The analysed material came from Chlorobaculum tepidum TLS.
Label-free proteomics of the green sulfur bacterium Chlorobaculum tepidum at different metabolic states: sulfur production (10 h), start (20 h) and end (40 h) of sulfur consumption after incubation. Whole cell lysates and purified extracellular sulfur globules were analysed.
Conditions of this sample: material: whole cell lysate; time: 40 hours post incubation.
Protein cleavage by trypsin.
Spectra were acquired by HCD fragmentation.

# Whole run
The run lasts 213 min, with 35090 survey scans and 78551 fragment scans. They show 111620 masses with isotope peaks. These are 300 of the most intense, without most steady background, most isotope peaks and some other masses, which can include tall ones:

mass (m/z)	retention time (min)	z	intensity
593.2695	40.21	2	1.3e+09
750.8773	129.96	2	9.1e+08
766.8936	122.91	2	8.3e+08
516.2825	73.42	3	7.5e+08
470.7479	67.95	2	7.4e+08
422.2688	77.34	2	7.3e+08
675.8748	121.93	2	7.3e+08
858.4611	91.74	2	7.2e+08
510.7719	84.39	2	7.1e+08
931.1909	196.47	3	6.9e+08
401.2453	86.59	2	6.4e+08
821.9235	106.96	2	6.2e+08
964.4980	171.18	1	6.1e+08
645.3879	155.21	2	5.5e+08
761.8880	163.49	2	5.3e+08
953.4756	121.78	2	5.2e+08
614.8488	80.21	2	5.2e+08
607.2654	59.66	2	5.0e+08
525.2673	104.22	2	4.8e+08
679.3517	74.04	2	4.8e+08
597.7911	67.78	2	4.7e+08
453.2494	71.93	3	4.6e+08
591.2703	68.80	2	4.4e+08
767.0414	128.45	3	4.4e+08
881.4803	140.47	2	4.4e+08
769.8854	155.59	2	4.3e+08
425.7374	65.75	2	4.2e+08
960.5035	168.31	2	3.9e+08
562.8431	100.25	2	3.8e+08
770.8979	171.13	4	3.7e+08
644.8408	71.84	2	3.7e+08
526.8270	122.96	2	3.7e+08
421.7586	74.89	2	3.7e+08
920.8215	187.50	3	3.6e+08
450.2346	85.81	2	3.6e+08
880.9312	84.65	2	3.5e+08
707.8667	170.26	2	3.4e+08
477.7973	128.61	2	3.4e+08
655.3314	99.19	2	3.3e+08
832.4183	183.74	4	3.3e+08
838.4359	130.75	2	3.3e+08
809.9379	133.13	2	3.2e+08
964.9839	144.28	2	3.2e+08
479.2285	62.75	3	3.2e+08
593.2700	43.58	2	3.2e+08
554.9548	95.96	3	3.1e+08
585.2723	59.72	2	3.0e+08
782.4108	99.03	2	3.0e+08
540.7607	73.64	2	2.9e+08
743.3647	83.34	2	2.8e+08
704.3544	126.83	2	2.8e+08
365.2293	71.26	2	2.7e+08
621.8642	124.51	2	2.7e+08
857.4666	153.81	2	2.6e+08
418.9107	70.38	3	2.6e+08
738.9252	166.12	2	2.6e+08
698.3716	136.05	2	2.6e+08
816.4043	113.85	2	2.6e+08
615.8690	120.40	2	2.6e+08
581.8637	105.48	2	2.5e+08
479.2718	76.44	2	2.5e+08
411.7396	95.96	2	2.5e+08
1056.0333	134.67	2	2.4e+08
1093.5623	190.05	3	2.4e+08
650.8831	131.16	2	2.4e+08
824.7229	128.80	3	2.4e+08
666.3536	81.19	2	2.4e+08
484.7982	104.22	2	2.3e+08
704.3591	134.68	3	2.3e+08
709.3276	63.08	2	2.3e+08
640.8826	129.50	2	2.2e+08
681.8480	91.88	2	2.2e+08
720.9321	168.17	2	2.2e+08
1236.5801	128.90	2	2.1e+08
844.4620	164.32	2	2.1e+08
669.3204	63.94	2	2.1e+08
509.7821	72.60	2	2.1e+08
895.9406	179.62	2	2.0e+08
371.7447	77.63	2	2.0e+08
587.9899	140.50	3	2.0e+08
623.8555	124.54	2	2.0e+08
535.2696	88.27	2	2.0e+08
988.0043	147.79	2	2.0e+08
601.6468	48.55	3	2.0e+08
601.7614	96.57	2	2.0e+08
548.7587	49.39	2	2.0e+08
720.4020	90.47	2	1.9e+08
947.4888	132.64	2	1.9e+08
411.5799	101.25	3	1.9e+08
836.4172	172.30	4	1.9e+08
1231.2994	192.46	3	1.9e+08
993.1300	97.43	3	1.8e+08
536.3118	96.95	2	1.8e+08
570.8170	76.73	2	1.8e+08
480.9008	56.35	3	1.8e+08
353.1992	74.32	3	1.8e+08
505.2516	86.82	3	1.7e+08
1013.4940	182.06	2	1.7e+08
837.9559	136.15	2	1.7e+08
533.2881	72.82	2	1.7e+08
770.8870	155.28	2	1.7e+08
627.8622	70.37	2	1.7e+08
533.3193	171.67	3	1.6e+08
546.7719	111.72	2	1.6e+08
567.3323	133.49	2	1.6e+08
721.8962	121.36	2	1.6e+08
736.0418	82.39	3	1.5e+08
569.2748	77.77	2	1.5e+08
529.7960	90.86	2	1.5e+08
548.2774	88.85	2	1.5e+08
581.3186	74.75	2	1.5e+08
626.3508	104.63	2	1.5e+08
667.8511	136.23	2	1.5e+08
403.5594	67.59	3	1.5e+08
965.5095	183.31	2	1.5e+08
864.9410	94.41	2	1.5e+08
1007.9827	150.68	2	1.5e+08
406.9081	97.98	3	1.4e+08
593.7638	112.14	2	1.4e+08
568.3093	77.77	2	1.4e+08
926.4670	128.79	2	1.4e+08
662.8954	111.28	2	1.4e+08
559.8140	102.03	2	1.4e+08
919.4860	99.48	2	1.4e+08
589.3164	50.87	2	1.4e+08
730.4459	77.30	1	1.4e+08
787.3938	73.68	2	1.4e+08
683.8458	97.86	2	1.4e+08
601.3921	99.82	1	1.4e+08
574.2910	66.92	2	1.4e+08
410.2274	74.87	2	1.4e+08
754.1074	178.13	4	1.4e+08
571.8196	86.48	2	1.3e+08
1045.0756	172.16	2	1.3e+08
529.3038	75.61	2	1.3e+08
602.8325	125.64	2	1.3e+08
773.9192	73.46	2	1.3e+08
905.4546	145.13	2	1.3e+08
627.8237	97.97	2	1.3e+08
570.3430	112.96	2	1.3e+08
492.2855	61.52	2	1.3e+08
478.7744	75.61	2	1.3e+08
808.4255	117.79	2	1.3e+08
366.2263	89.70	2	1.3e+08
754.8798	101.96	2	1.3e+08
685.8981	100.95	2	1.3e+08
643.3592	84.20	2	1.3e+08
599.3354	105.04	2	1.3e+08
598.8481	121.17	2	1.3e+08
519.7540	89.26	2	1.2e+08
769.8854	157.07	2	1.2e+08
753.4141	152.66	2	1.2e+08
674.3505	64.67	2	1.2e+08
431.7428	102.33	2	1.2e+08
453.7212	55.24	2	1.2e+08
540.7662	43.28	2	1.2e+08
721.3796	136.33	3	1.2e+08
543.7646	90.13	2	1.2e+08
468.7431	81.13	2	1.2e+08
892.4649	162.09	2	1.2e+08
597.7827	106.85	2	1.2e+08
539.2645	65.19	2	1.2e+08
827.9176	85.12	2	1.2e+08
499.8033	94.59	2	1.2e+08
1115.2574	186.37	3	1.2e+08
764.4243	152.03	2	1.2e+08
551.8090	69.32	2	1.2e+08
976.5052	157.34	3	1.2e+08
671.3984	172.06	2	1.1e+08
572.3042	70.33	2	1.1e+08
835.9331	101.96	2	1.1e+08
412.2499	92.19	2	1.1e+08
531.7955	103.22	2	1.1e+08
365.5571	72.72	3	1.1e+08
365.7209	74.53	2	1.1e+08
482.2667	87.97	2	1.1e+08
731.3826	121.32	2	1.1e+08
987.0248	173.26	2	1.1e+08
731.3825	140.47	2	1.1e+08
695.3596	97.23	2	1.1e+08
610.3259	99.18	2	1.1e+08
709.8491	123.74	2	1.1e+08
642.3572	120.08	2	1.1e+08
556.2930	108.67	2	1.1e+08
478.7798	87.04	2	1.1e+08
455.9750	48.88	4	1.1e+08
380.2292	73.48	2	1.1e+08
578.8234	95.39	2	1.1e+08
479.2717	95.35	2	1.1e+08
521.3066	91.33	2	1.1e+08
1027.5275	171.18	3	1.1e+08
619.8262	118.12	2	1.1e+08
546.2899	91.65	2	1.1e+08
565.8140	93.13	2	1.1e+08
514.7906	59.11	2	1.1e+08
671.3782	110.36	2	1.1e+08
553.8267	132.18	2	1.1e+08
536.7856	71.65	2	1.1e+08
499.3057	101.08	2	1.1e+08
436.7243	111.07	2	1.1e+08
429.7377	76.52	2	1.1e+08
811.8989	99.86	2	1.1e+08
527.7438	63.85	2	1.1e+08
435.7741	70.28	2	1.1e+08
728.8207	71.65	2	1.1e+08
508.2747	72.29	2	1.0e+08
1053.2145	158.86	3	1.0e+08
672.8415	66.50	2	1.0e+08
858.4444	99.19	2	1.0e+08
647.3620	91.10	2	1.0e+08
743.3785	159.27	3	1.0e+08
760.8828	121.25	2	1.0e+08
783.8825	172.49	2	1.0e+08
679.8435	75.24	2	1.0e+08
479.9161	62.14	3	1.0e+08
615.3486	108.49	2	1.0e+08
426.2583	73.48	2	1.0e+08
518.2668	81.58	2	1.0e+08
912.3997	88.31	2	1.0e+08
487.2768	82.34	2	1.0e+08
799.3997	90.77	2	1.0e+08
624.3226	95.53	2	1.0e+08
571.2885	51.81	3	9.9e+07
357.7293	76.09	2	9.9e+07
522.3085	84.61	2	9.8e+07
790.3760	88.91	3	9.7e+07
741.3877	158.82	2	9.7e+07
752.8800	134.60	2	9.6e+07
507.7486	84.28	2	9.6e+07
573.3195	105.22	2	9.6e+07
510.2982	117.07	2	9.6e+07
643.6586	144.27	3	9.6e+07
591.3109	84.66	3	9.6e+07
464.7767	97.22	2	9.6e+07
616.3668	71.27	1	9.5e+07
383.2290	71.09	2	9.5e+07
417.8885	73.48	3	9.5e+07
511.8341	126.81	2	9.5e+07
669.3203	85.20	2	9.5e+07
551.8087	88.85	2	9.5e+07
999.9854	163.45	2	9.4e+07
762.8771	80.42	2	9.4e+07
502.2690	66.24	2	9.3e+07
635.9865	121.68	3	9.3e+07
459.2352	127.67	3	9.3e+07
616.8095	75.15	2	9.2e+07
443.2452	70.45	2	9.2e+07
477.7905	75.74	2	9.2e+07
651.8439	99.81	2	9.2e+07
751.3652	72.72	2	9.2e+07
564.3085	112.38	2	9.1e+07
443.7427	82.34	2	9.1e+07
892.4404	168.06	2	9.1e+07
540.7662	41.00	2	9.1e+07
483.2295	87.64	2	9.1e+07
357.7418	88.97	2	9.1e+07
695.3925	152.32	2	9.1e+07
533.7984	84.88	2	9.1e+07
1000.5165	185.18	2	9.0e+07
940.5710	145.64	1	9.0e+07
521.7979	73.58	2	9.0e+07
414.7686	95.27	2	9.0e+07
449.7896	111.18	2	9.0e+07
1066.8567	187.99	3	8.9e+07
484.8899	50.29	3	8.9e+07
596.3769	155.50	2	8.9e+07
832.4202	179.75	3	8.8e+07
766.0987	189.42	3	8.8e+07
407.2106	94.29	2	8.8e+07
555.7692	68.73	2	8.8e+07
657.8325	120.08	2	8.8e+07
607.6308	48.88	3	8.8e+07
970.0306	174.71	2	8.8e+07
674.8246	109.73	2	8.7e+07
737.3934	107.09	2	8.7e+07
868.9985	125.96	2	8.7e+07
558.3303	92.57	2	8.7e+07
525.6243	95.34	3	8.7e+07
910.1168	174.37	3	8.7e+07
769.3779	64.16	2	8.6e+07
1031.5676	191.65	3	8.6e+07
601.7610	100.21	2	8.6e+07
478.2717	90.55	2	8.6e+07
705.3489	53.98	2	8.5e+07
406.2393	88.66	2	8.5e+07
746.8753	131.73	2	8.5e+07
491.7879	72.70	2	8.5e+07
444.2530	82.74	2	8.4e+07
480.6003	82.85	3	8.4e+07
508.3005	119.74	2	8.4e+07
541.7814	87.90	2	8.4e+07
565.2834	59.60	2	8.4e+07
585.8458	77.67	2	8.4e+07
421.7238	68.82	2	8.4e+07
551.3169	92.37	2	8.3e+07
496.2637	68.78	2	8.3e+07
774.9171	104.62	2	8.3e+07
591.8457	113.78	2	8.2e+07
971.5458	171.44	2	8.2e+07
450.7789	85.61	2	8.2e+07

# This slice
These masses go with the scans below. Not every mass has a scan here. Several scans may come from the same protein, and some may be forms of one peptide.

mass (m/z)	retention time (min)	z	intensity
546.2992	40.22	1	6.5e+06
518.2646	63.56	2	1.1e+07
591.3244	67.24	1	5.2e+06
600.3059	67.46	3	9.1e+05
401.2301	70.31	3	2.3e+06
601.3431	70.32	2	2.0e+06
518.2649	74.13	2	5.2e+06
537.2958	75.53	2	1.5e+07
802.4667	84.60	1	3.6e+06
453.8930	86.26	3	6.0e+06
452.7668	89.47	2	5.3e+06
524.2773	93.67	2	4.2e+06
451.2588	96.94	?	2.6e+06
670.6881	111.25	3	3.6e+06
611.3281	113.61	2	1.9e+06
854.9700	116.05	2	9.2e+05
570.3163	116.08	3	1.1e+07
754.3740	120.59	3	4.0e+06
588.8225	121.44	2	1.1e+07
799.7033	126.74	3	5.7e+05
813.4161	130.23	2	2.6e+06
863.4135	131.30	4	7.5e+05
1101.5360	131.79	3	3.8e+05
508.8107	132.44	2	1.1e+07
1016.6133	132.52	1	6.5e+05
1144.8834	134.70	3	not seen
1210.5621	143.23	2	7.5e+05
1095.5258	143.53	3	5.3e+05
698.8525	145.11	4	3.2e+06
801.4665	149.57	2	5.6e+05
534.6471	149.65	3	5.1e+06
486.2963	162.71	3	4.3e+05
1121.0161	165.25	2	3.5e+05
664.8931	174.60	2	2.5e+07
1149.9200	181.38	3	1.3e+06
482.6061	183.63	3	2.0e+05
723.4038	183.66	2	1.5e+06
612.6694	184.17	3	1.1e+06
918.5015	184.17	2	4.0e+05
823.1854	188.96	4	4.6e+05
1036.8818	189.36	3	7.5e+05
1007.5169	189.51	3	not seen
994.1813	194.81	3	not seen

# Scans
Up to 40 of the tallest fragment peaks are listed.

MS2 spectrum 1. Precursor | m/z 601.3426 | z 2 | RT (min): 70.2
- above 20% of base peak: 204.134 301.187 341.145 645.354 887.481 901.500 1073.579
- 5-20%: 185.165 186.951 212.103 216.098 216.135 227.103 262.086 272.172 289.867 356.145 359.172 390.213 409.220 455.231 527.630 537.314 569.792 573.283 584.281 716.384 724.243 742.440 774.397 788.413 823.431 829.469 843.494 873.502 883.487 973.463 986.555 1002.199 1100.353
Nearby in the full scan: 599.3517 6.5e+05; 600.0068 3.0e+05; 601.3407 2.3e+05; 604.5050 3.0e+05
ID: KSVLESSGLPGK
P(correct): 99%
Matched peaks: y2 = 204.13 | b2 = 216.14 | y3 = 301.19 | y7 = 645.35 | y8 = 774.40 | b8 = 788.41 | a9 = 873.50 | b9-18 = 883.49 | y9 = 887.48 | b9 = 901.50 | y10 = 986.56 | y11 = 1073.58

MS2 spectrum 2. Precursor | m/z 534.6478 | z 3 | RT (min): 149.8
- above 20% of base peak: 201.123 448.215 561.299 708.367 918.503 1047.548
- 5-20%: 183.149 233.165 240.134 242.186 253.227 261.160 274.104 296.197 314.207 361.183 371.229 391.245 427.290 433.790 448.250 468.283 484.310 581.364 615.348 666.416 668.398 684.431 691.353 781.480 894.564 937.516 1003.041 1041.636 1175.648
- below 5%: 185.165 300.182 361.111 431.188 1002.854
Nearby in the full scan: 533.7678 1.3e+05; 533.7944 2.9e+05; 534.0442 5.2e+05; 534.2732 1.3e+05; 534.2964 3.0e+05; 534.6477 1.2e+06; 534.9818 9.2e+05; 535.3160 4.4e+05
ID: LSLLKEPIFLSGER
P(correct): 99%
Matched peaks: b2 = 201.12 | internal IF-28 = 233.17 | internal LK = 242.19 | internal IF = 261.16 | internal SGE = 274.10 | b3-18 = 296.20 | b3 = 314.21 | y3 = 361.18 | internal LKE = 371.23 | b7(2+) = 391.25 | b4 = 427.29 | y4-17 = 431.19 | y4 = 448.22 | internal LKEP = 468.28 | internal LLKE = 484.31 | y5 = 561.30 | internal PIFLSG = 615.35 | b6-18 = 666.42 | b6 = 684.43 | y6 = 708.37 | b7 = 781.48 | b8 = 894.56 | y8 = 918.50 | b9 = 1041.64 | y9 = 1047.55 | y10 = 1175.65

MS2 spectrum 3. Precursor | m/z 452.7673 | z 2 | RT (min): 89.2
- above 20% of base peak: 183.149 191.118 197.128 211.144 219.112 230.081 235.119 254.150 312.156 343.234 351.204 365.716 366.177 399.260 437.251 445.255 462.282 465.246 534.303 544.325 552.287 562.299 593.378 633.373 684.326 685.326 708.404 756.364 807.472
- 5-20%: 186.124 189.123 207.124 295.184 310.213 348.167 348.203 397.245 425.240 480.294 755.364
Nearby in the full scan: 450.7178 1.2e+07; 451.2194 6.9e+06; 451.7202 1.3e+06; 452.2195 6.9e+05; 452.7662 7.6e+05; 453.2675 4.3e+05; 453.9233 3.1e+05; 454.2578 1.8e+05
ID: PVDIHPVK
P(correct): 99%
Matched peaks: b2 = 197.13 | b3 = 312.16 | y3 = 343.23 | internal IHP = 348.20 | internal DIH = 366.18 | a4 = 397.25 | b4 = 425.24 | y4-18 = 462.28 | internal VDIH = 465.25 | y4 = 480.29 | a5 = 534.30 | b5 = 562.30 | y5 = 593.38 | y6 = 708.40 | y7 = 807.47

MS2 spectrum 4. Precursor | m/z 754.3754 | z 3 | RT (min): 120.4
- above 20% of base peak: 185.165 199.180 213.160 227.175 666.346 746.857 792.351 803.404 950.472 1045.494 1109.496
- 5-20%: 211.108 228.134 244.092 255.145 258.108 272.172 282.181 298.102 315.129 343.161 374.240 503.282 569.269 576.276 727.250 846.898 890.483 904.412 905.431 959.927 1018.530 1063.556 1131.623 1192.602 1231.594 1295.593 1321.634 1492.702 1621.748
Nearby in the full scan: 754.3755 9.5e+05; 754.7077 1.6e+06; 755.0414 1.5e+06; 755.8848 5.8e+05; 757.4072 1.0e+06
ID: IIVQDAEGNEEIFHYEGGLK
P(correct): 99%
Matched peaks: internal IV-28 = 185.17 | a2 = 199.18 | internal IV = 213.16 | b2 = 227.18 | internal VQ = 228.13 | internal QD = 244.09 | internal AEG = 258.11 | internal QDA = 315.13 | internal VQD = 343.16 | y4 = 374.24 | y5 = 503.28 | y6 = 666.35 | y13(2+) = 746.86 | y7 = 803.40 | y15(2+) = 846.90 | y16(2+) = 904.41 | y8 = 950.47 | y17-17(2+) = 959.93 | y9 = 1063.56 | y10 = 1192.60 | y11 = 1321.63 | y13 = 1492.70 | y14 = 1621.75

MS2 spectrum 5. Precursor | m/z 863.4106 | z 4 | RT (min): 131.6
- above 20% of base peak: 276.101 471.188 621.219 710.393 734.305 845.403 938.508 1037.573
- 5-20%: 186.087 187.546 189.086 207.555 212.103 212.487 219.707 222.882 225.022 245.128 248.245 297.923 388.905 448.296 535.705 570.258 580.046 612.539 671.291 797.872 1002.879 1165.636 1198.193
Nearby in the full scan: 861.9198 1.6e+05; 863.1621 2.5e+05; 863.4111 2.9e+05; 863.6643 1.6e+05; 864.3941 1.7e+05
ID: M[Oxidation]QETDIQTAQN[Deamidated]ASTEYGATNIQVLDGIEHVR as its M+1 isotope
P(correct): 25%
Other possibilities: M[Oxidation]QETDIQTAQNASTEYGATN[Deamidated]IQVLDGIEHVR as its M+1 isotope - 15%; M[Oxidation]QETDIQTAQNASTEYGATNIQVLDGIEHVR as its M+2 isotope - 10%; M[Oxidation]QETDIQTAQ[Deamidated]NASTEYGATNIQVLDGIEHVR as its M+1 isotope - 5%
The extra dalton could be deamidation or an isotope peak.
Matched peaks under the best match: b2-64 = 212.10 | b2 = 276.10 | b5 = 621.22 | y6 = 710.39 | b6 = 734.31 | y8 = 938.51 | y9 = 1037.57 | y10 = 1165.64

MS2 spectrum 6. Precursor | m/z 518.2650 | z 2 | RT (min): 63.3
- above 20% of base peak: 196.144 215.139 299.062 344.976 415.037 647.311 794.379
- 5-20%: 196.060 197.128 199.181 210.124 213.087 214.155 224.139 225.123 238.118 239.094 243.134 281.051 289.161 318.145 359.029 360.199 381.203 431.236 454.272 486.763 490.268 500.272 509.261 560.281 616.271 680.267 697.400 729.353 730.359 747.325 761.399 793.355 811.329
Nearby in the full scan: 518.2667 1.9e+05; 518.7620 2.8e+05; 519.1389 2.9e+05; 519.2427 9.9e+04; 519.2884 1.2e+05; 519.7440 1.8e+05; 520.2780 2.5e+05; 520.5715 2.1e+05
ID: QLFSEAQGR
P(correct): 99%
Matched peaks: a2 = 214.16 | b2-18 = 224.14 | b2-17 = 225.12 | y3 = 360.20 | y4 = 431.24 | p-18(2+) = 509.26 | y5 = 560.28 | y6 = 647.31 | y7 = 794.38

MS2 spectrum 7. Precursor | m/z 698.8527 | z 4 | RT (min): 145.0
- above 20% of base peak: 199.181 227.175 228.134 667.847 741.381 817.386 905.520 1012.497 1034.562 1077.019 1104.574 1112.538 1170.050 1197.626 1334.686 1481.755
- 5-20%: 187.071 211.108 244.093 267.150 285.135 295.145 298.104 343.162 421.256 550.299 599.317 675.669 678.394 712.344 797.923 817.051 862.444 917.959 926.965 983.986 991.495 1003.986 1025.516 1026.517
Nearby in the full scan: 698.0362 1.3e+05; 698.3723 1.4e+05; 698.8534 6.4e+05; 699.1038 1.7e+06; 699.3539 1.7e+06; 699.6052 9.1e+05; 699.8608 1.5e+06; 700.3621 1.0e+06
Against scan 4, this peptide measures about 531.28 Da heavier. The peaks in common include scan 4's b2. Shifted by that mass: that scan's y4 to 905.52 (y8 here), y5 to 1034.56 (y9 here), y6 to 1197.63 (y10 here), y7 to 1334.69 (y11 here), y8 to 1481.76 (y12 here).
ID: IIVQDAEGNEEIFHYEGGLKEFVR
P(correct): 99%
Matched peaks: internal DA = 187.07 | a2 = 199.18 | b2 = 227.18 | internal VQ = 228.13 | internal QD = 244.09 | internal FH = 285.14 | internal VQD = 343.16 | y3 = 421.26 | y4 = 550.30 | y10(2+) = 599.32 | y11(2+) = 667.85 | y5 = 678.39 | y12(2+) = 741.38 | y13(2+) = 797.92 | y14(2+) = 862.44 | y8 = 905.52 | y15-18(2+) = 917.96 | y15(2+) = 926.97 | y16(2+) = 983.99 | y17-17(2+) = 1003.99 | y17(2+) = 1012.50 | y9 = 1034.56 | y18(2+) = 1077.02 | y19(2+) = 1112.54 | y20(2+) = 1170.05 | y10 = 1197.63 | y11 = 1334.69 | y12 = 1481.76

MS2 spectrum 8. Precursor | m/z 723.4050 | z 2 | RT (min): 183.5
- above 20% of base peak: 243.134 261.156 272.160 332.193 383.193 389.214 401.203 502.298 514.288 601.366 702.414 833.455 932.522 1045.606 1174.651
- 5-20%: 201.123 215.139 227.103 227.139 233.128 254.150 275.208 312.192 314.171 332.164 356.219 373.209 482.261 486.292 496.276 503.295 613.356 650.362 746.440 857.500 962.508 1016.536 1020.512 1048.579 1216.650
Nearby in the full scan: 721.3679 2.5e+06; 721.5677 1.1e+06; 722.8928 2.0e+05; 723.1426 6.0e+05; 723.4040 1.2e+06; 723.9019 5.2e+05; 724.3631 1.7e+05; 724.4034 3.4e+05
ID: SALELVMTVIGAGGK
P(correct): 99%
Matched peaks: internal TV = 201.12 | internal LE-28 = 215.14 | internal LE = 243.13 | b3-18 = 254.15 | y3 = 261.16 | b3 = 272.16 | internal ALE = 314.17 | internal VMT = 332.16 | y4 = 332.19 | internal LEL = 356.22 | a4 = 373.21 | b4-18 = 383.19 | y5 = 389.21 | b4 = 401.20 | a5 = 486.29 | b5-18 = 496.28 | y6 = 502.30 | b5 = 514.29 | y7 = 601.37 | b6 = 613.36 | y8 = 702.41 | y9 = 833.46 | y10 = 932.52 | y11 = 1045.61 | y12 = 1174.65

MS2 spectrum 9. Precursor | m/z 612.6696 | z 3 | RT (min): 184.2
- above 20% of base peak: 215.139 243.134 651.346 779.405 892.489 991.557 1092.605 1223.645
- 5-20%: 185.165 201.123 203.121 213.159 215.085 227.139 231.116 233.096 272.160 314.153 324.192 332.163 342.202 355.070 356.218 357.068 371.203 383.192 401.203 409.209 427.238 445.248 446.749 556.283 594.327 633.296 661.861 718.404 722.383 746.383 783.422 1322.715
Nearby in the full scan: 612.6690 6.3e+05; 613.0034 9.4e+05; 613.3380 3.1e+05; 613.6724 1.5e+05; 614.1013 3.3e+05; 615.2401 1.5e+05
Relative to scan 8, this peptide measures about 390.19 Da heavier. Shared peaks include that scan's b3 and b4. Shifted by that mass: scan 8's y3 to 651.35 (y6 here), y4 to 722.38 (y7 here), y5 to 779.41 (y8 here), y6 to 892.49 (y9 here), y7 to 991.56 (y10 here).
ID: SALELVMTVIGAGGKFDK
P(correct): 99%
Matched peaks: internal LV-28 = 185.17 | internal TV = 201.12 | internal VM-28 = 203.12 | internal LV = 213.16 | internal MT-18 = 215.09 | internal LE-28 = 215.14 | internal VM = 231.12 | internal MT = 233.10 | internal LE = 243.13 | b3 = 272.16 | internal VMT-18 = 314.15 | internal ELV-18 = 324.19 | internal VMT = 332.16 | internal ELV = 342.20 | internal LEL = 356.22 | b4-18 = 383.19 | b4 = 401.20 | y3 = 409.21 | internal LVMT = 445.25 | y9(2+) = 446.75 | y5 = 594.33 | y6 = 651.35 | y13(2+) = 661.86 | y14(2+) = 718.40 | y7 = 722.38 | y8 = 779.41 | y9 = 892.49 | y10 = 991.56 | y11 = 1092.61 | y12 = 1223.65 | y13 = 1322.72

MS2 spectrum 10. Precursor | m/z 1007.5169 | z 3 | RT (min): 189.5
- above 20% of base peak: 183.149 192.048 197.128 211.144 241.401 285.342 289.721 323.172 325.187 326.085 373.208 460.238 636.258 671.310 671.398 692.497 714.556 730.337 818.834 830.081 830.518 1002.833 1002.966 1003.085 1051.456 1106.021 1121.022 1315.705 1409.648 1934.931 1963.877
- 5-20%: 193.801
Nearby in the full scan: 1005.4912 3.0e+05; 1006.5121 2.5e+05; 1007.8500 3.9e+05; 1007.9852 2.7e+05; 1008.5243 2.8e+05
ID: MLENEEIKTIILALGTSIGEEEFSPEK
P(correct): 60%
Matched peaks: y3 = 373.21 | y4 = 460.24 | y9 = 1051.46 | y13 = 1409.65

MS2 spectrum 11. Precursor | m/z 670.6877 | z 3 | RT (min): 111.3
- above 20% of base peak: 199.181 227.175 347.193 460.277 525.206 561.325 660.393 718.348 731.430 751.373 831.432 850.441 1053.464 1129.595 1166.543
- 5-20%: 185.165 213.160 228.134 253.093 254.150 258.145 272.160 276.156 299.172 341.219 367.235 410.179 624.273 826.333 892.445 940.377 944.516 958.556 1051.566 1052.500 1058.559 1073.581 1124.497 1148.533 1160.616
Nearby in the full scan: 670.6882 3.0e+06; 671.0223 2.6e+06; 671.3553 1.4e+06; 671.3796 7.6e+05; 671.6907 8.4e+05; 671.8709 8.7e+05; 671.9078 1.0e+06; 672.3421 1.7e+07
ID: LINSAHDVSDGGLAVTLAEK
P(correct): 99%
Matched peaks: a2 = 199.18 | b2 = 227.18 | internal IN = 228.13 | internal HD = 253.09 | y2-18 = 258.15 | y5-18(2+) = 272.16 | y2 = 276.16 | internal GGLA = 299.17 | b3 = 341.22 | y3 = 347.19 | internal NSAH = 410.18 | y4 = 460.28 | y5 = 561.33 | y6 = 660.39 | y7 = 731.43 | b7 = 751.37 | b8 = 850.44 | y18(2+) = 892.45 | y10 = 958.56 | b10 = 1052.50 | y11 = 1073.58 | b12-18 = 1148.53 | y12 = 1160.62 | b12 = 1166.54

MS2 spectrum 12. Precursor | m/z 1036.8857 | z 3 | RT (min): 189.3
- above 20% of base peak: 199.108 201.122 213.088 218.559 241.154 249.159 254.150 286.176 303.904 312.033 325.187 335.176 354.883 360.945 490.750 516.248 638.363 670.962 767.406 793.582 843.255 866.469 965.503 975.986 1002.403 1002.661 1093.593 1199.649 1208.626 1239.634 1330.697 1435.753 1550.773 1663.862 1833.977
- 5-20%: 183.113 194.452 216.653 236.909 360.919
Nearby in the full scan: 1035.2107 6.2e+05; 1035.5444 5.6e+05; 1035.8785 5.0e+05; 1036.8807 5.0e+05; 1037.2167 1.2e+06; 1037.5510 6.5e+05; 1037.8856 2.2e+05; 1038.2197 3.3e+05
ID: TAIYPTPTIGM[Oxidation]IGLLDNIDNLVESTFRK
P(correct): 90%
Matched peaks: internal PT = 199.11 | b3 = 286.18 | internal PTIGM[Oxidation] = 516.25 | y5 = 638.36 | y6 = 767.41 | y7 = 866.47 | y17-17(2+) = 965.50 | y9 = 1093.59 | y10 = 1208.63 | y24(2+) = 1330.70 | y12 = 1435.75 | y13 = 1550.77 | y14 = 1663.86 | y16 = 1833.98

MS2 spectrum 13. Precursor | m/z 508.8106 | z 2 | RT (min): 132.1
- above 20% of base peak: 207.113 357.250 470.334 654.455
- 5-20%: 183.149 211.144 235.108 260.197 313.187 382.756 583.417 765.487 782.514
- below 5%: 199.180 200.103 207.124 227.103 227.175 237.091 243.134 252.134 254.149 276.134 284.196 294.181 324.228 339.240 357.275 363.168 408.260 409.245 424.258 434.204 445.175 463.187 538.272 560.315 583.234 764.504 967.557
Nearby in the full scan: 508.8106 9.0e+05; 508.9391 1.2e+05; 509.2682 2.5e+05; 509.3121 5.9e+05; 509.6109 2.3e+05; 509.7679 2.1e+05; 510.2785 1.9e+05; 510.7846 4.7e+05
ID: SFQAILPLK
P(correct): 99%
Matched peaks: internal LP-28 = 183.15 | internal IL-28 = 199.18 | internal QA = 200.10 | a2 = 207.11 | internal LP = 211.14 | internal IL = 227.18 | b2 = 235.11 | y2 = 260.20 | internal FQ = 276.13 | internal QAI = 313.19 | internal ILP = 324.23 | y3-18 = 339.24 | y3 = 357.25 | b3 = 363.17 | b4 = 434.20 | y4 = 470.33 | y5 = 583.42 | y6 = 654.46 | y7-17 = 765.49 | y7 = 782.51

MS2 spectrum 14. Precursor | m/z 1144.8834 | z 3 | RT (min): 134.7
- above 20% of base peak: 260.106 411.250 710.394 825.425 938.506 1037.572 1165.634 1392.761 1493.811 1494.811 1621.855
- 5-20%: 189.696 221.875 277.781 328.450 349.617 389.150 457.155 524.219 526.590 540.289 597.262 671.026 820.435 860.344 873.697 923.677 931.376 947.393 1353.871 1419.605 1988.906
ID: MQETDIQTAQNASTEYGATNIQVLDGIEHVR
P(correct): 90%
Matched peaks: b2 = 260.11 | b3 = 389.15 | y3 = 411.25 | y4 = 540.29 | y6 = 710.39 | y7 = 825.43 | y8 = 938.51 | y9 = 1037.57 | y10 = 1165.63 | y12 = 1392.76 | y13 = 1493.81 | y13 M+1 = 1494.81 | y15 = 1621.86

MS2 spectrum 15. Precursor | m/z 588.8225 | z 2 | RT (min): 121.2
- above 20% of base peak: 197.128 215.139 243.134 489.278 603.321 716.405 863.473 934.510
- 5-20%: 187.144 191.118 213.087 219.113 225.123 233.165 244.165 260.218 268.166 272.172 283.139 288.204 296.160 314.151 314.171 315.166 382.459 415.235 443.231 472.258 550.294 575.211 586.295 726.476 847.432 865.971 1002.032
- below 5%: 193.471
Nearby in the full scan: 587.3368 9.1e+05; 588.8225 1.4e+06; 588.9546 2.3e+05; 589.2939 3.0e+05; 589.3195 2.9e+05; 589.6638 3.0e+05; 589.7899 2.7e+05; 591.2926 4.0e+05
ID: ELAFLNSNLR
P(correct): 99%
Matched peaks: internal AF-28 = 191.12 | a2 = 215.14 | internal AF = 219.11 | b2-18 = 225.12 | b2 = 243.13 | y2 = 288.20 | b3-18 = 296.16 | b3 = 314.17 | internal LNS = 315.17 | b4-18 = 443.23 | y4 = 489.28 | y5-17 = 586.30 | y5 = 603.32 | y6 = 716.41 | y7 = 863.47 | y8 = 934.51

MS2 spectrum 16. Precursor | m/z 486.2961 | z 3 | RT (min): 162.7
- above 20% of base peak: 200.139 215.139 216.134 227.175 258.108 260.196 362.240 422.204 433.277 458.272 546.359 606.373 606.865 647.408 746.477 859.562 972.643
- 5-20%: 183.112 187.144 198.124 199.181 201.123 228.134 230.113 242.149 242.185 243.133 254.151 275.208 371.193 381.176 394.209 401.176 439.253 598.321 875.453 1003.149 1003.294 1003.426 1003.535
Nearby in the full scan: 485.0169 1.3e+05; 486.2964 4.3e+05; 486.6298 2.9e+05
ID: NLQELLVTLASKK
P(correct): 99%
Matched peaks: internal VT-18 = 183.11 | internal TL-28 = 187.14 | internal SK-18 = 198.12 | internal LL-28 = 199.18 | a2 = 200.14 | internal VT = 201.12 | internal TL = 215.14 | internal SK = 216.13 | internal LL = 227.18 | b2 = 228.13 | internal QE-28 = 230.11 | internal LQ = 242.15 | internal EL = 243.13 | internal QE = 258.11 | y2 = 275.21 | y3 = 362.24 | internal LQE = 371.19 | y4 = 433.28 | y5 = 546.36 | b5 = 598.32 | y11-18(2+) = 606.37 | y11-17(2+) = 606.87 | y6 = 647.41 | y7 = 746.48 | y8 = 859.56 | y9 = 972.64

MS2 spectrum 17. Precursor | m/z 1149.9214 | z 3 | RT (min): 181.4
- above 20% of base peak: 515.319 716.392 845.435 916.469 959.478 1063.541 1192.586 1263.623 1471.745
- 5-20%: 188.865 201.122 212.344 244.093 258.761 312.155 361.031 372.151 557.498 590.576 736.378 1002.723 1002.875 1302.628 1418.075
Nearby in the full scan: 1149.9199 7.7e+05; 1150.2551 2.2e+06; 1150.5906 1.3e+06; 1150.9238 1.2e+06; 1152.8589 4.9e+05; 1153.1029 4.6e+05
ID: TKLGNSETQSIVETIVNEQLAEFAESNPGTLK
P(correct): 90%
Matched peaks: y4-17(2+) = 201.12 | internal NE = 244.09 | internal NEQ = 372.15 | y5 = 515.32 | y7 = 716.39 | y8 = 845.44 | y9 = 916.47 | b9 = 959.48 | y10 = 1063.54 | y11 = 1192.59 | y12 = 1263.62

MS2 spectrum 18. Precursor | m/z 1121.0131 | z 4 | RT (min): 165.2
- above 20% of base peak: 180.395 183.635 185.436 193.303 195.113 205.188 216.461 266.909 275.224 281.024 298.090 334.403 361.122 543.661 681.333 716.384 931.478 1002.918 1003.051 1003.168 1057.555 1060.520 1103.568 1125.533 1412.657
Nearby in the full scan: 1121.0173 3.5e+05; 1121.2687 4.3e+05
ID: DSTM[Oxidation]VEIALQYN[Deamidated]DSYQENIFSYVNNINTHEGGTHVTGFR
P(correct): 20%
Other possibilities: DSTM[Oxidation]VEIALQYNDSYQEN[Deamidated]IFSYVNNINTHEGGTHVTGFR - 15%; DSTM[Oxidation]VEIALQYNDSYQENIFSYVNNINTHEGGTHVTGFR as its M+1 isotope - 10%; DSTM[Oxidation]VEIALQ[Deamidated]YNDSYQENIFSYVNNINTHEGGTHVTGFR - 5%
The extra dalton could be deamidation or an isotope peak.
Matched peaks under the best match: y6 = 716.38 | y9 = 931.48 | y10 = 1060.52 | y20(2+) = 1125.53 | y13 = 1412.66

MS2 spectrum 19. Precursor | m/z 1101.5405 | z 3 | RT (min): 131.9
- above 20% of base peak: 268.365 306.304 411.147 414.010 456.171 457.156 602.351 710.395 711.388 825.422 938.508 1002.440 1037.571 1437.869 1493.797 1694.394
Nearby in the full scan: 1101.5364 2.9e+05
ID: QETDIQTAQNASTEYGATNIQVLDGIEHVR as its M+1 isotope
P(correct): 55%
Matched peaks: b4-18 = 456.17 | b4-17 = 457.16 | y6 = 710.40 | y7 = 825.42 | y8 = 938.51 | y9 = 1037.57 | y13 = 1493.80

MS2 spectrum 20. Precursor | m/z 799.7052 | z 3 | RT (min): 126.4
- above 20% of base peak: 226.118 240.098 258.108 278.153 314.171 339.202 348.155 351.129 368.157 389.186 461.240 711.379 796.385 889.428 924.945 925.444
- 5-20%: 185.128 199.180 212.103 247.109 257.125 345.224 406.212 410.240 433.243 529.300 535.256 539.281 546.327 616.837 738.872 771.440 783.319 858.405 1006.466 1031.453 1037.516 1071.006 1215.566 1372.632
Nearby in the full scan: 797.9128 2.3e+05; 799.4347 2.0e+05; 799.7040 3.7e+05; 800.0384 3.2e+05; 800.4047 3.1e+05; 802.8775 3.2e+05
ID: EQQYAWDEDERLSIVEQMK
P(correct): 99%
Matched peaks: b2-18 = 240.10 | internal QQ = 257.13 | b2 = 258.11 | y2 = 278.15 | b3-18 = 368.16 | y3-17 = 389.19 | y3 = 406.21 | y4 = 535.26 | y10(2+) = 616.84 | y12(2+) = 738.87 | y13(2+) = 796.39 | y14(2+) = 889.43 | y15(2+) = 924.95 | y15(2+) M+1 = 925.44 | y16(2+) = 1006.47

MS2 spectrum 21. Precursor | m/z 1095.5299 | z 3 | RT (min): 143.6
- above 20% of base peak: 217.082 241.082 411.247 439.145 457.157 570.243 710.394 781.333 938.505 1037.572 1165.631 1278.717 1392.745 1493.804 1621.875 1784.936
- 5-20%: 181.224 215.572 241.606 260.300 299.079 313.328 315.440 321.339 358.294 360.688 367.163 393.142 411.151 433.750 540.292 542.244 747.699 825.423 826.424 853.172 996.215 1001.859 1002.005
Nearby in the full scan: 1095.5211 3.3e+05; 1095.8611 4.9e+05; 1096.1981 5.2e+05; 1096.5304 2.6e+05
Against scan 14, the neutral mass is about 148.06 Da lighter. The peaks in common include that scan's y6, y7, y8, y9, y10, y12, y13 and y15. Shifted by that mass: that scan's b3 to 241.08 (b2 here).
ID: [Gln->pyro-Glu]-QETDIQTAQNASTEYGATNIQVLDGIEHVR
P(correct): 99%
Matched peaks: internal TD = 217.08 | b2 = 241.08 | y3 = 411.25 | b4-18 = 439.15 | b4 = 457.16 | y4 = 540.29 | a5 = 542.24 | b5 = 570.24 | y6 = 710.39 | b7-18 = 781.33 | y7 = 825.42 | y8 = 938.51 | y9 = 1037.57 | y10 = 1165.63 | y11 = 1278.72 | y12 = 1392.75 | y13 = 1493.80 | y15 = 1621.88 | y16 = 1784.94

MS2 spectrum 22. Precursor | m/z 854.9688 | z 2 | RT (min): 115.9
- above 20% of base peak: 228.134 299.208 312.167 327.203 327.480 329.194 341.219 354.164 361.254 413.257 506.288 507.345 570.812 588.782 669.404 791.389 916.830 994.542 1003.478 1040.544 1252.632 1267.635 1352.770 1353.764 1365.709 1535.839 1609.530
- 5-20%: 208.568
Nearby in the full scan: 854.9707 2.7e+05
ID: VGAVIEEADRLNIPGR
P(correct): 90%
Matched peaks: b3 = 228.13 | a4 = 299.21 | y3-17 = 312.17 | b4 = 327.20 | y3 = 329.19 | internal LNI = 341.22 | y9(2+) = 506.29 | y10(2+) = 570.81 | y6 = 669.40 | y9-17 = 994.54 | b10 = 1040.54 | y11-17 = 1252.63 | y12-17 = 1365.71

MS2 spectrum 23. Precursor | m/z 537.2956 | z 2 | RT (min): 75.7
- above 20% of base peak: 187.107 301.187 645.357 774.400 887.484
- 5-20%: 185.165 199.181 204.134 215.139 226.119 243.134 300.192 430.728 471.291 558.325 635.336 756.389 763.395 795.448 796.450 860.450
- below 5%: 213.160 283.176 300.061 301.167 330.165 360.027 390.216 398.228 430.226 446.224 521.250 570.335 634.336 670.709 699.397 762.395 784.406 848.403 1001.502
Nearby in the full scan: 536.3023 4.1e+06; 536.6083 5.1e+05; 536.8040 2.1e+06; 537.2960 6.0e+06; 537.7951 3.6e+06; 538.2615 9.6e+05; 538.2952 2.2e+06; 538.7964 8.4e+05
Relative to scan 1, this peptide measures about 128.09 Da lighter. Recurring here: that scan's y2, y3, y7, y8 and y9.
ID: SVLESSGLPGK
P(correct): 99%
Matched peaks: internal VL-28 = 185.17 | b2 = 187.11 | y2 = 204.13 | internal VL = 213.16 | internal LE-28 = 215.14 | internal LE = 243.13 | y3-18 = 283.18 | b3 = 300.19 | y3 = 301.19 | internal LES = 330.17 | y5 = 471.29 | y6 = 558.33 | y7 = 645.36 | y8-18 = 756.39 | y8 = 774.40 | y9 = 887.48

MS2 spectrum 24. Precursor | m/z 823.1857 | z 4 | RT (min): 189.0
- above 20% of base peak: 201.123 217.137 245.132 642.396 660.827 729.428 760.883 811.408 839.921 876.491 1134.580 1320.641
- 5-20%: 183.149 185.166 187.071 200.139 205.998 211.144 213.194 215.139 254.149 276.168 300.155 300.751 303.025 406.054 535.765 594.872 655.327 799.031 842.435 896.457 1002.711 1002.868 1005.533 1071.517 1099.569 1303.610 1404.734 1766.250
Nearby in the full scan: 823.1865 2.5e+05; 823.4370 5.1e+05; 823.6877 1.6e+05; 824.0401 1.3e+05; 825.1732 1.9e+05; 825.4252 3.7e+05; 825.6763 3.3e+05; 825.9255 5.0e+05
ID: MLENEEIKTIILALGTSIGEEEFSPEKLR
P(correct): 90%
Matched peaks: internal GE = 187.07 | y3-17(2+) = 200.14 | internal SI = 201.12 | internal TI = 215.14 | a2 = 217.14 | b2 = 245.13 | internal IGE = 300.16 | b9-18(2+) = 535.77 | y5 = 642.40 | y11(2+) = 660.83 | y6 = 729.43 | y13(2+) = 760.88 | y14(2+) = 811.41 | y15(2+) = 839.92 | y7 = 876.49 | y16(2+) = 896.46 | y8 = 1005.53 | b9-17 = 1071.52 | y9 = 1134.58 | y11-17 = 1303.61 | y11 = 1320.64

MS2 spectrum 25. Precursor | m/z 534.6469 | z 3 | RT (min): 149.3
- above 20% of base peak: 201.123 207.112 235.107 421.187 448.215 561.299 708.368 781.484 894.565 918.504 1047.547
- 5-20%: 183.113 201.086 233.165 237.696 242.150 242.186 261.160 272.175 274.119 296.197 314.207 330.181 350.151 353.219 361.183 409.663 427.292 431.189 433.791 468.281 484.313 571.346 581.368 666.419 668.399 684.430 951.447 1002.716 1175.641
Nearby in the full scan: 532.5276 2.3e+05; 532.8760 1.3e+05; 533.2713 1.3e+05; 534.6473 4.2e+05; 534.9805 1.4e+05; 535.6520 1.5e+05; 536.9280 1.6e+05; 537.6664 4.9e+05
The same precursor as scan 2. Shared peaks include that scan's b8, y3, y4, y5, y6, y8, y9 and y10.
ID: LSLLKEPIFLSGER
P(correct): 99%
Matched peaks: b2-18 = 183.11 | b2 = 201.12 | internal IF-28 = 233.17 | internal LK = 242.19 | internal IF = 261.16 | b3-18 = 296.20 | b3 = 314.21 | y3 = 361.18 | b4 = 427.29 | y4-17 = 431.19 | y4 = 448.22 | internal LKEP = 468.28 | internal LLKE = 484.31 | y5 = 561.30 | b6-18 = 666.42 | b6 = 684.43 | y6 = 708.37 | b7 = 781.48 | b8 = 894.57 | y8 = 918.50 | y9 = 1047.55 | y10 = 1175.64

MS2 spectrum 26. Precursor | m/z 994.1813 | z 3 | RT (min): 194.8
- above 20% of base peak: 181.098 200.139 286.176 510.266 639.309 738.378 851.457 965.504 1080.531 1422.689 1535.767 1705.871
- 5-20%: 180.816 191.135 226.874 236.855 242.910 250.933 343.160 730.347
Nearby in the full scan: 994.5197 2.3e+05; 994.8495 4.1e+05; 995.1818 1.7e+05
Against scan 12, the neutral mass is about 128.11 Da lighter. The peaks in common include that scan's b3. Shifted by that mass: scan 12's y10 to 1080.53 (y9 here), y13 to 1422.69 (y12 here), y14 to 1535.77 (y13 here), y16 to 1705.87 (y15 here).
ID: TAIYPTPTIGM[Oxidation]IGLLDNIDNLVESTFR
P(correct): 90%
Matched peaks: b3 = 286.18 | internal LDN = 343.16 | y4 = 510.27 | y5 = 639.31 | y6 = 738.38 | y7 = 851.46 | y8 = 965.50 | y9 = 1080.53 | y12 = 1422.69 | y13 = 1535.77 | y15 = 1705.87

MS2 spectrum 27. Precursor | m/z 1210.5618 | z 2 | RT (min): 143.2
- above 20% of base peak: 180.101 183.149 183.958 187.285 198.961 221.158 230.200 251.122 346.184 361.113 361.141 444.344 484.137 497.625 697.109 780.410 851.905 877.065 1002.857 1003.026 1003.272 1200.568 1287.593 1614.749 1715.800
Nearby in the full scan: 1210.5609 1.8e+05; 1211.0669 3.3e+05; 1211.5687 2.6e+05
ID: MFDTPITGGNVSFYNETSLGGGR
P(correct): 60%
Matched peaks: a2 = 251.12 | y4 = 346.18 | y11 = 1200.57 | y12 = 1287.59 | y16 = 1614.75 | y17 = 1715.80

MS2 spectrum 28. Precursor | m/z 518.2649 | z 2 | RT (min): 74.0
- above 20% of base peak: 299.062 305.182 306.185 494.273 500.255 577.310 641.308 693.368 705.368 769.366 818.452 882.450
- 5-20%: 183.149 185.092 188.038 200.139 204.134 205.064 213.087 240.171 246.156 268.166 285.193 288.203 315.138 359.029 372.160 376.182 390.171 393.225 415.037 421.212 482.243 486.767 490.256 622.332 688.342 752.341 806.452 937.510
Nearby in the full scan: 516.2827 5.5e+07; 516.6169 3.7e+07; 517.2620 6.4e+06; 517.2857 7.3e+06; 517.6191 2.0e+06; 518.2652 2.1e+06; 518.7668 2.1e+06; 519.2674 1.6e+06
ID: QLFSEAQGR
P(correct): 60%
Matched peaks: no ion series assigned
Probable second peptide in the scan: GPIQM[Oxidation]TFAR, charge 2, m/z 518.77; its peaks: y2 = 246.16 | b3 = 268.17 | y3 = 393.23 | y4 = 494.27 | y5 = 641.31 | y6 = 769.37 | y7 = 882.45

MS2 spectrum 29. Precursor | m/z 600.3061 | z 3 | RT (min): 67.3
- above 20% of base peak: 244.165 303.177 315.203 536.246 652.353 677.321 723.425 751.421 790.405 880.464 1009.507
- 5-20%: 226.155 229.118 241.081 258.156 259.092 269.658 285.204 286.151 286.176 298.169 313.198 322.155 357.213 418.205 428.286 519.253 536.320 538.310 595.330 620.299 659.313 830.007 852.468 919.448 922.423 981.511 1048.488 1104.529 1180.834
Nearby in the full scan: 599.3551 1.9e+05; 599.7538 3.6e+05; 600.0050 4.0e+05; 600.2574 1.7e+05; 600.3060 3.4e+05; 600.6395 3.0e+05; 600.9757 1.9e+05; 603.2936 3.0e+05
ID: RGVPQGGVEEIGTTDQR
P(correct): 99%
Matched peaks: internal VE = 229.12 | internal EE-18 = 241.08 | internal EE = 259.09 | b5(2+) = 269.66 | a3 = 285.20 | y2-17 = 286.15 | b6(2+) = 298.17 | y2 = 303.18 | b3 = 313.20 | y3 = 418.21 | y4 = 519.25 | b5 = 538.31 | b6 = 595.33 | y5 = 620.30 | b7 = 652.35 | y6-18 = 659.31 | y6 = 677.32 | a8 = 723.43 | b8 = 751.42 | y7 = 790.41 | a9 = 852.47 | b9 = 880.46 | y8 = 919.45 | a10 = 981.51 | b10 = 1009.51 | y9 = 1048.49

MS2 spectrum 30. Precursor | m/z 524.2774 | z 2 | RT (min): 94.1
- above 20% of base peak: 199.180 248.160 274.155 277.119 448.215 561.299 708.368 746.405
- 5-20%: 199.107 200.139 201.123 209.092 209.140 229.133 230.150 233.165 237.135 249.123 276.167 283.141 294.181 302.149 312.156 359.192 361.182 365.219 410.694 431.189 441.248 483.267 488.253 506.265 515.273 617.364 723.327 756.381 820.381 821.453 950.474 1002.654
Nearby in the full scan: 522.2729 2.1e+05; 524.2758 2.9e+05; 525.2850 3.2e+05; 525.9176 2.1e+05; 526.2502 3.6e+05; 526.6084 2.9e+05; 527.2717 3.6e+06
Compared with scan 25, this peptide measures about 554.38 Da lighter. The peaks in common include scan 25's y3, y4, y5 and y6.
ID: EPIFLSGER
P(correct): 99%
Matched peaks: a2 = 199.11 | b2-18 = 209.09 | y3 = 361.18 | y4-17 = 431.19 | y4 = 448.22 | p-18(2+) = 515.27 | y5 = 561.30 | y6 = 708.37 | y7 = 821.45

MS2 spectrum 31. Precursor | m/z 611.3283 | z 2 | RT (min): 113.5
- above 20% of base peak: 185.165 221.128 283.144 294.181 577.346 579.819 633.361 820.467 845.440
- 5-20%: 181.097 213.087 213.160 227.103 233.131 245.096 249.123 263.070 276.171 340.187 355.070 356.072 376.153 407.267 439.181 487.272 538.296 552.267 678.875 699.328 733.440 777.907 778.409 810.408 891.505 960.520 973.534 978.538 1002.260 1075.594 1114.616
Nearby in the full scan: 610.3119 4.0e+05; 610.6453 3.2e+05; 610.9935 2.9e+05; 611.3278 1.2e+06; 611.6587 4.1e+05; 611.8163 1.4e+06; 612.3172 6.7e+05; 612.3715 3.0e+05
ID: TFKPDPEIFK
P(correct): 99%
Matched peaks: internal PD = 213.09 | a2 = 221.13 | internal PE = 227.10 | b2 = 249.12 | y2-18 = 276.17 | y2 = 294.18 | internal PEI = 340.19 | y3 = 407.27 | internal PDPE = 439.18 | y8(2+) = 487.27 | internal PDPEI = 552.27 | y5 = 633.36 | y7 = 845.44 | y8 = 973.53

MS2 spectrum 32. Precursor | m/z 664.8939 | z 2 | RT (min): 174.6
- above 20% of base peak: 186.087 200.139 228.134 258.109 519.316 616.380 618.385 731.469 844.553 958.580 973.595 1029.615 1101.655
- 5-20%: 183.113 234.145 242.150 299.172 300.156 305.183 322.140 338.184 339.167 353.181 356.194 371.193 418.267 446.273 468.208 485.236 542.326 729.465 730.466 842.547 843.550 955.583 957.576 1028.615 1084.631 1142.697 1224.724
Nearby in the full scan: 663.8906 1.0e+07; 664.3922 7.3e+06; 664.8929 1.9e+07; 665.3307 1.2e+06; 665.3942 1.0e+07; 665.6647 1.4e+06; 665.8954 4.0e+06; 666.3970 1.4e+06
Compared with scan 16, this peptide measures about 128.09 Da lighter. Shared peaks include scan 16's b2. Moved by the same mass: that scan's y3 to 234.15 (y2 here), y4 to 305.18 (y3 here), y5 to 418.27 (y4 here), y6 to 519.32 (y5 here), y7 to 618.39 (y6 here).
ID: NLQELLVTLASK
P(correct): 99%
Matched peaks: a2 = 200.14 | b2 = 228.13 | y2 = 234.15 | internal LQ = 242.15 | internal QE = 258.11 | y3 = 305.18 | b3-18 = 338.18 | b3-17 = 339.17 | internal LQE-18 = 353.18 | b3 = 356.19 | internal LQE = 371.19 | y4 = 418.27 | b4-17 = 468.21 | b4 = 485.24 | y5 = 519.32 | y10-18(2+) = 542.33 | y6 = 618.39 | y7 = 731.47 | y8 = 844.55 | y9-18 = 955.58 | y9 = 973.60 | y10-17 = 1084.63 | y10 = 1101.66
Probable second peptide in the scan: ANIADLLGIGTRL, charge 2, m/z 663.89; its peaks: b2 = 186.09 | b3 = 299.17 | y4 = 446.27 | y6 = 616.38 | y7 = 729.47 | y8 = 842.55 | y9 = 957.58 | y10 = 1028.62

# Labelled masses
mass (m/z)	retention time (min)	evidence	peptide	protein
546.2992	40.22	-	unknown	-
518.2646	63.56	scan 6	QLFSEAQGR	purL
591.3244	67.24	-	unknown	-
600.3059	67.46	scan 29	RGVPQGGVEEIGTTDQR	gyrB
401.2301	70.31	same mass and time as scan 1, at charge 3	KSVLESSGLPGK	gyrB
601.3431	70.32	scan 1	KSVLESSGLPGK	gyrB
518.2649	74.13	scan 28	QLFSEAQGR (uncertain)	purL, if the peptide is right
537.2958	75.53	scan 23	SVLESSGLPGK	gyrB
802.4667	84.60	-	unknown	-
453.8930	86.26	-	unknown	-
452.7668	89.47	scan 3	PVDIHPVK	gyrB
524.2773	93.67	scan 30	EPIFLSGER	gyrB
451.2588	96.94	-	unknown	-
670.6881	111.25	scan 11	LINSAHDVSDGGLAVTLAEK	purL
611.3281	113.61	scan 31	TFKPDPEIFK	gyrB
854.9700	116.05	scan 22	VGAVIEEADRLNIPGR	purL
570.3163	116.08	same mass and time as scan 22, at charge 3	VGAVIEEADRLNIPGR	purL
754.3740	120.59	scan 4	IIVQDAEGNEEIFHYEGGLK	gyrB
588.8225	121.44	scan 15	ELAFLNSNLR	gyrB
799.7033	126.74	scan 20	EQQYAWDEDERLSIVEQMK	gyrB
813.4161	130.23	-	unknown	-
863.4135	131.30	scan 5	M[Oxidation]QETDIQTAQN[Deamidated]ASTEYGATNIQVLDGIEHVR as its M+1 isotope (only a guess)	gyrB, if the peptide is right
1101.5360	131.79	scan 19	QETDIQTAQNASTEYGATNIQVLDGIEHVR as its M+1 isotope (uncertain)	gyrB, if the peptide is right
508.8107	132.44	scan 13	SFQAILPLK	gyrB
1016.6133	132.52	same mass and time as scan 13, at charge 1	SFQAILPLK	gyrB
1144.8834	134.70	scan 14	MQETDIQTAQNASTEYGATNIQVLDGIEHVR	gyrB
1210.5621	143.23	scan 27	MFDTPITGGNVSFYNETSLGGGR (uncertain)	purL, if the peptide is right
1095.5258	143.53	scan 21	[Gln->pyro-Glu]-QETDIQTAQNASTEYGATNIQVLDGIEHVR	gyrB
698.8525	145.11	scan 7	IIVQDAEGNEEIFHYEGGLKEFVR	gyrB
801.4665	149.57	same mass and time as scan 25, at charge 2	LSLLKEPIFLSGER	gyrB
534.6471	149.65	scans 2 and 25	LSLLKEPIFLSGER	gyrB
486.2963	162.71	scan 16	NLQELLVTLASKK	purL
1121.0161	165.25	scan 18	DSTM[Oxidation]VEIALQYN[Deamidated]DSYQENIFSYVNNINTHEGGTHVTGFR (only a guess)	gyrB, if the peptide is right
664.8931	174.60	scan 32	NLQELLVTLASK	purL
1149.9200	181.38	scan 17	TKLGNSETQSIVETIVNEQLAEFAESNPGTLK	gyrB
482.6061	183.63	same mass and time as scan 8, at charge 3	SALELVMTVIGAGGK	gyrB
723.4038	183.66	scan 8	SALELVMTVIGAGGK	gyrB
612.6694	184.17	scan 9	SALELVMTVIGAGGKFDK	gyrB
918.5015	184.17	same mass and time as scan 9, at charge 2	SALELVMTVIGAGGKFDK	gyrB
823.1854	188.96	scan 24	MLENEEIKTIILALGTSIGEEEFSPEKLR	gyrB
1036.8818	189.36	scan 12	TAIYPTPTIGM[Oxidation]IGLLDNIDNLVESTFRK	purL
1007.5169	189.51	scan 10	MLENEEIKTIILALGTSIGEEEFSPEK (uncertain)	gyrB, if the peptide is right
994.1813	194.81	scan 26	TAIYPTPTIGM[Oxidation]IGLLDNIDNLVESTFR	purL

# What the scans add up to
- Scans 1, 2, 3, 4, 7, 8, 9, 13, 14, 15, 17, 20, 21, 23, 24, 25, 29, 30 and 31: 18 peptides of DNA gyrase subunit B (gyrB, Q8KAA3). These scans cover residues 1-31, 89-96, 99-116, 157-173, 178-187, 202-235, 242-255, 346-377, 403-414, 447-455, 469-497 and 550-568 of its 647 residues. Scans 5, 10, 18 and 19 may belong here too.
- Scans 6, 11, 12, 16, 22, 26 and 32: 7 peptides of Phosphoribosylformylglycinamidine synthase subunit PurL (purL, Q8KD17). These scans cover residues 553-580, 622-654, 682-690 and 700-715 of its 759 residues. Scans 27 and 28 may belong here too.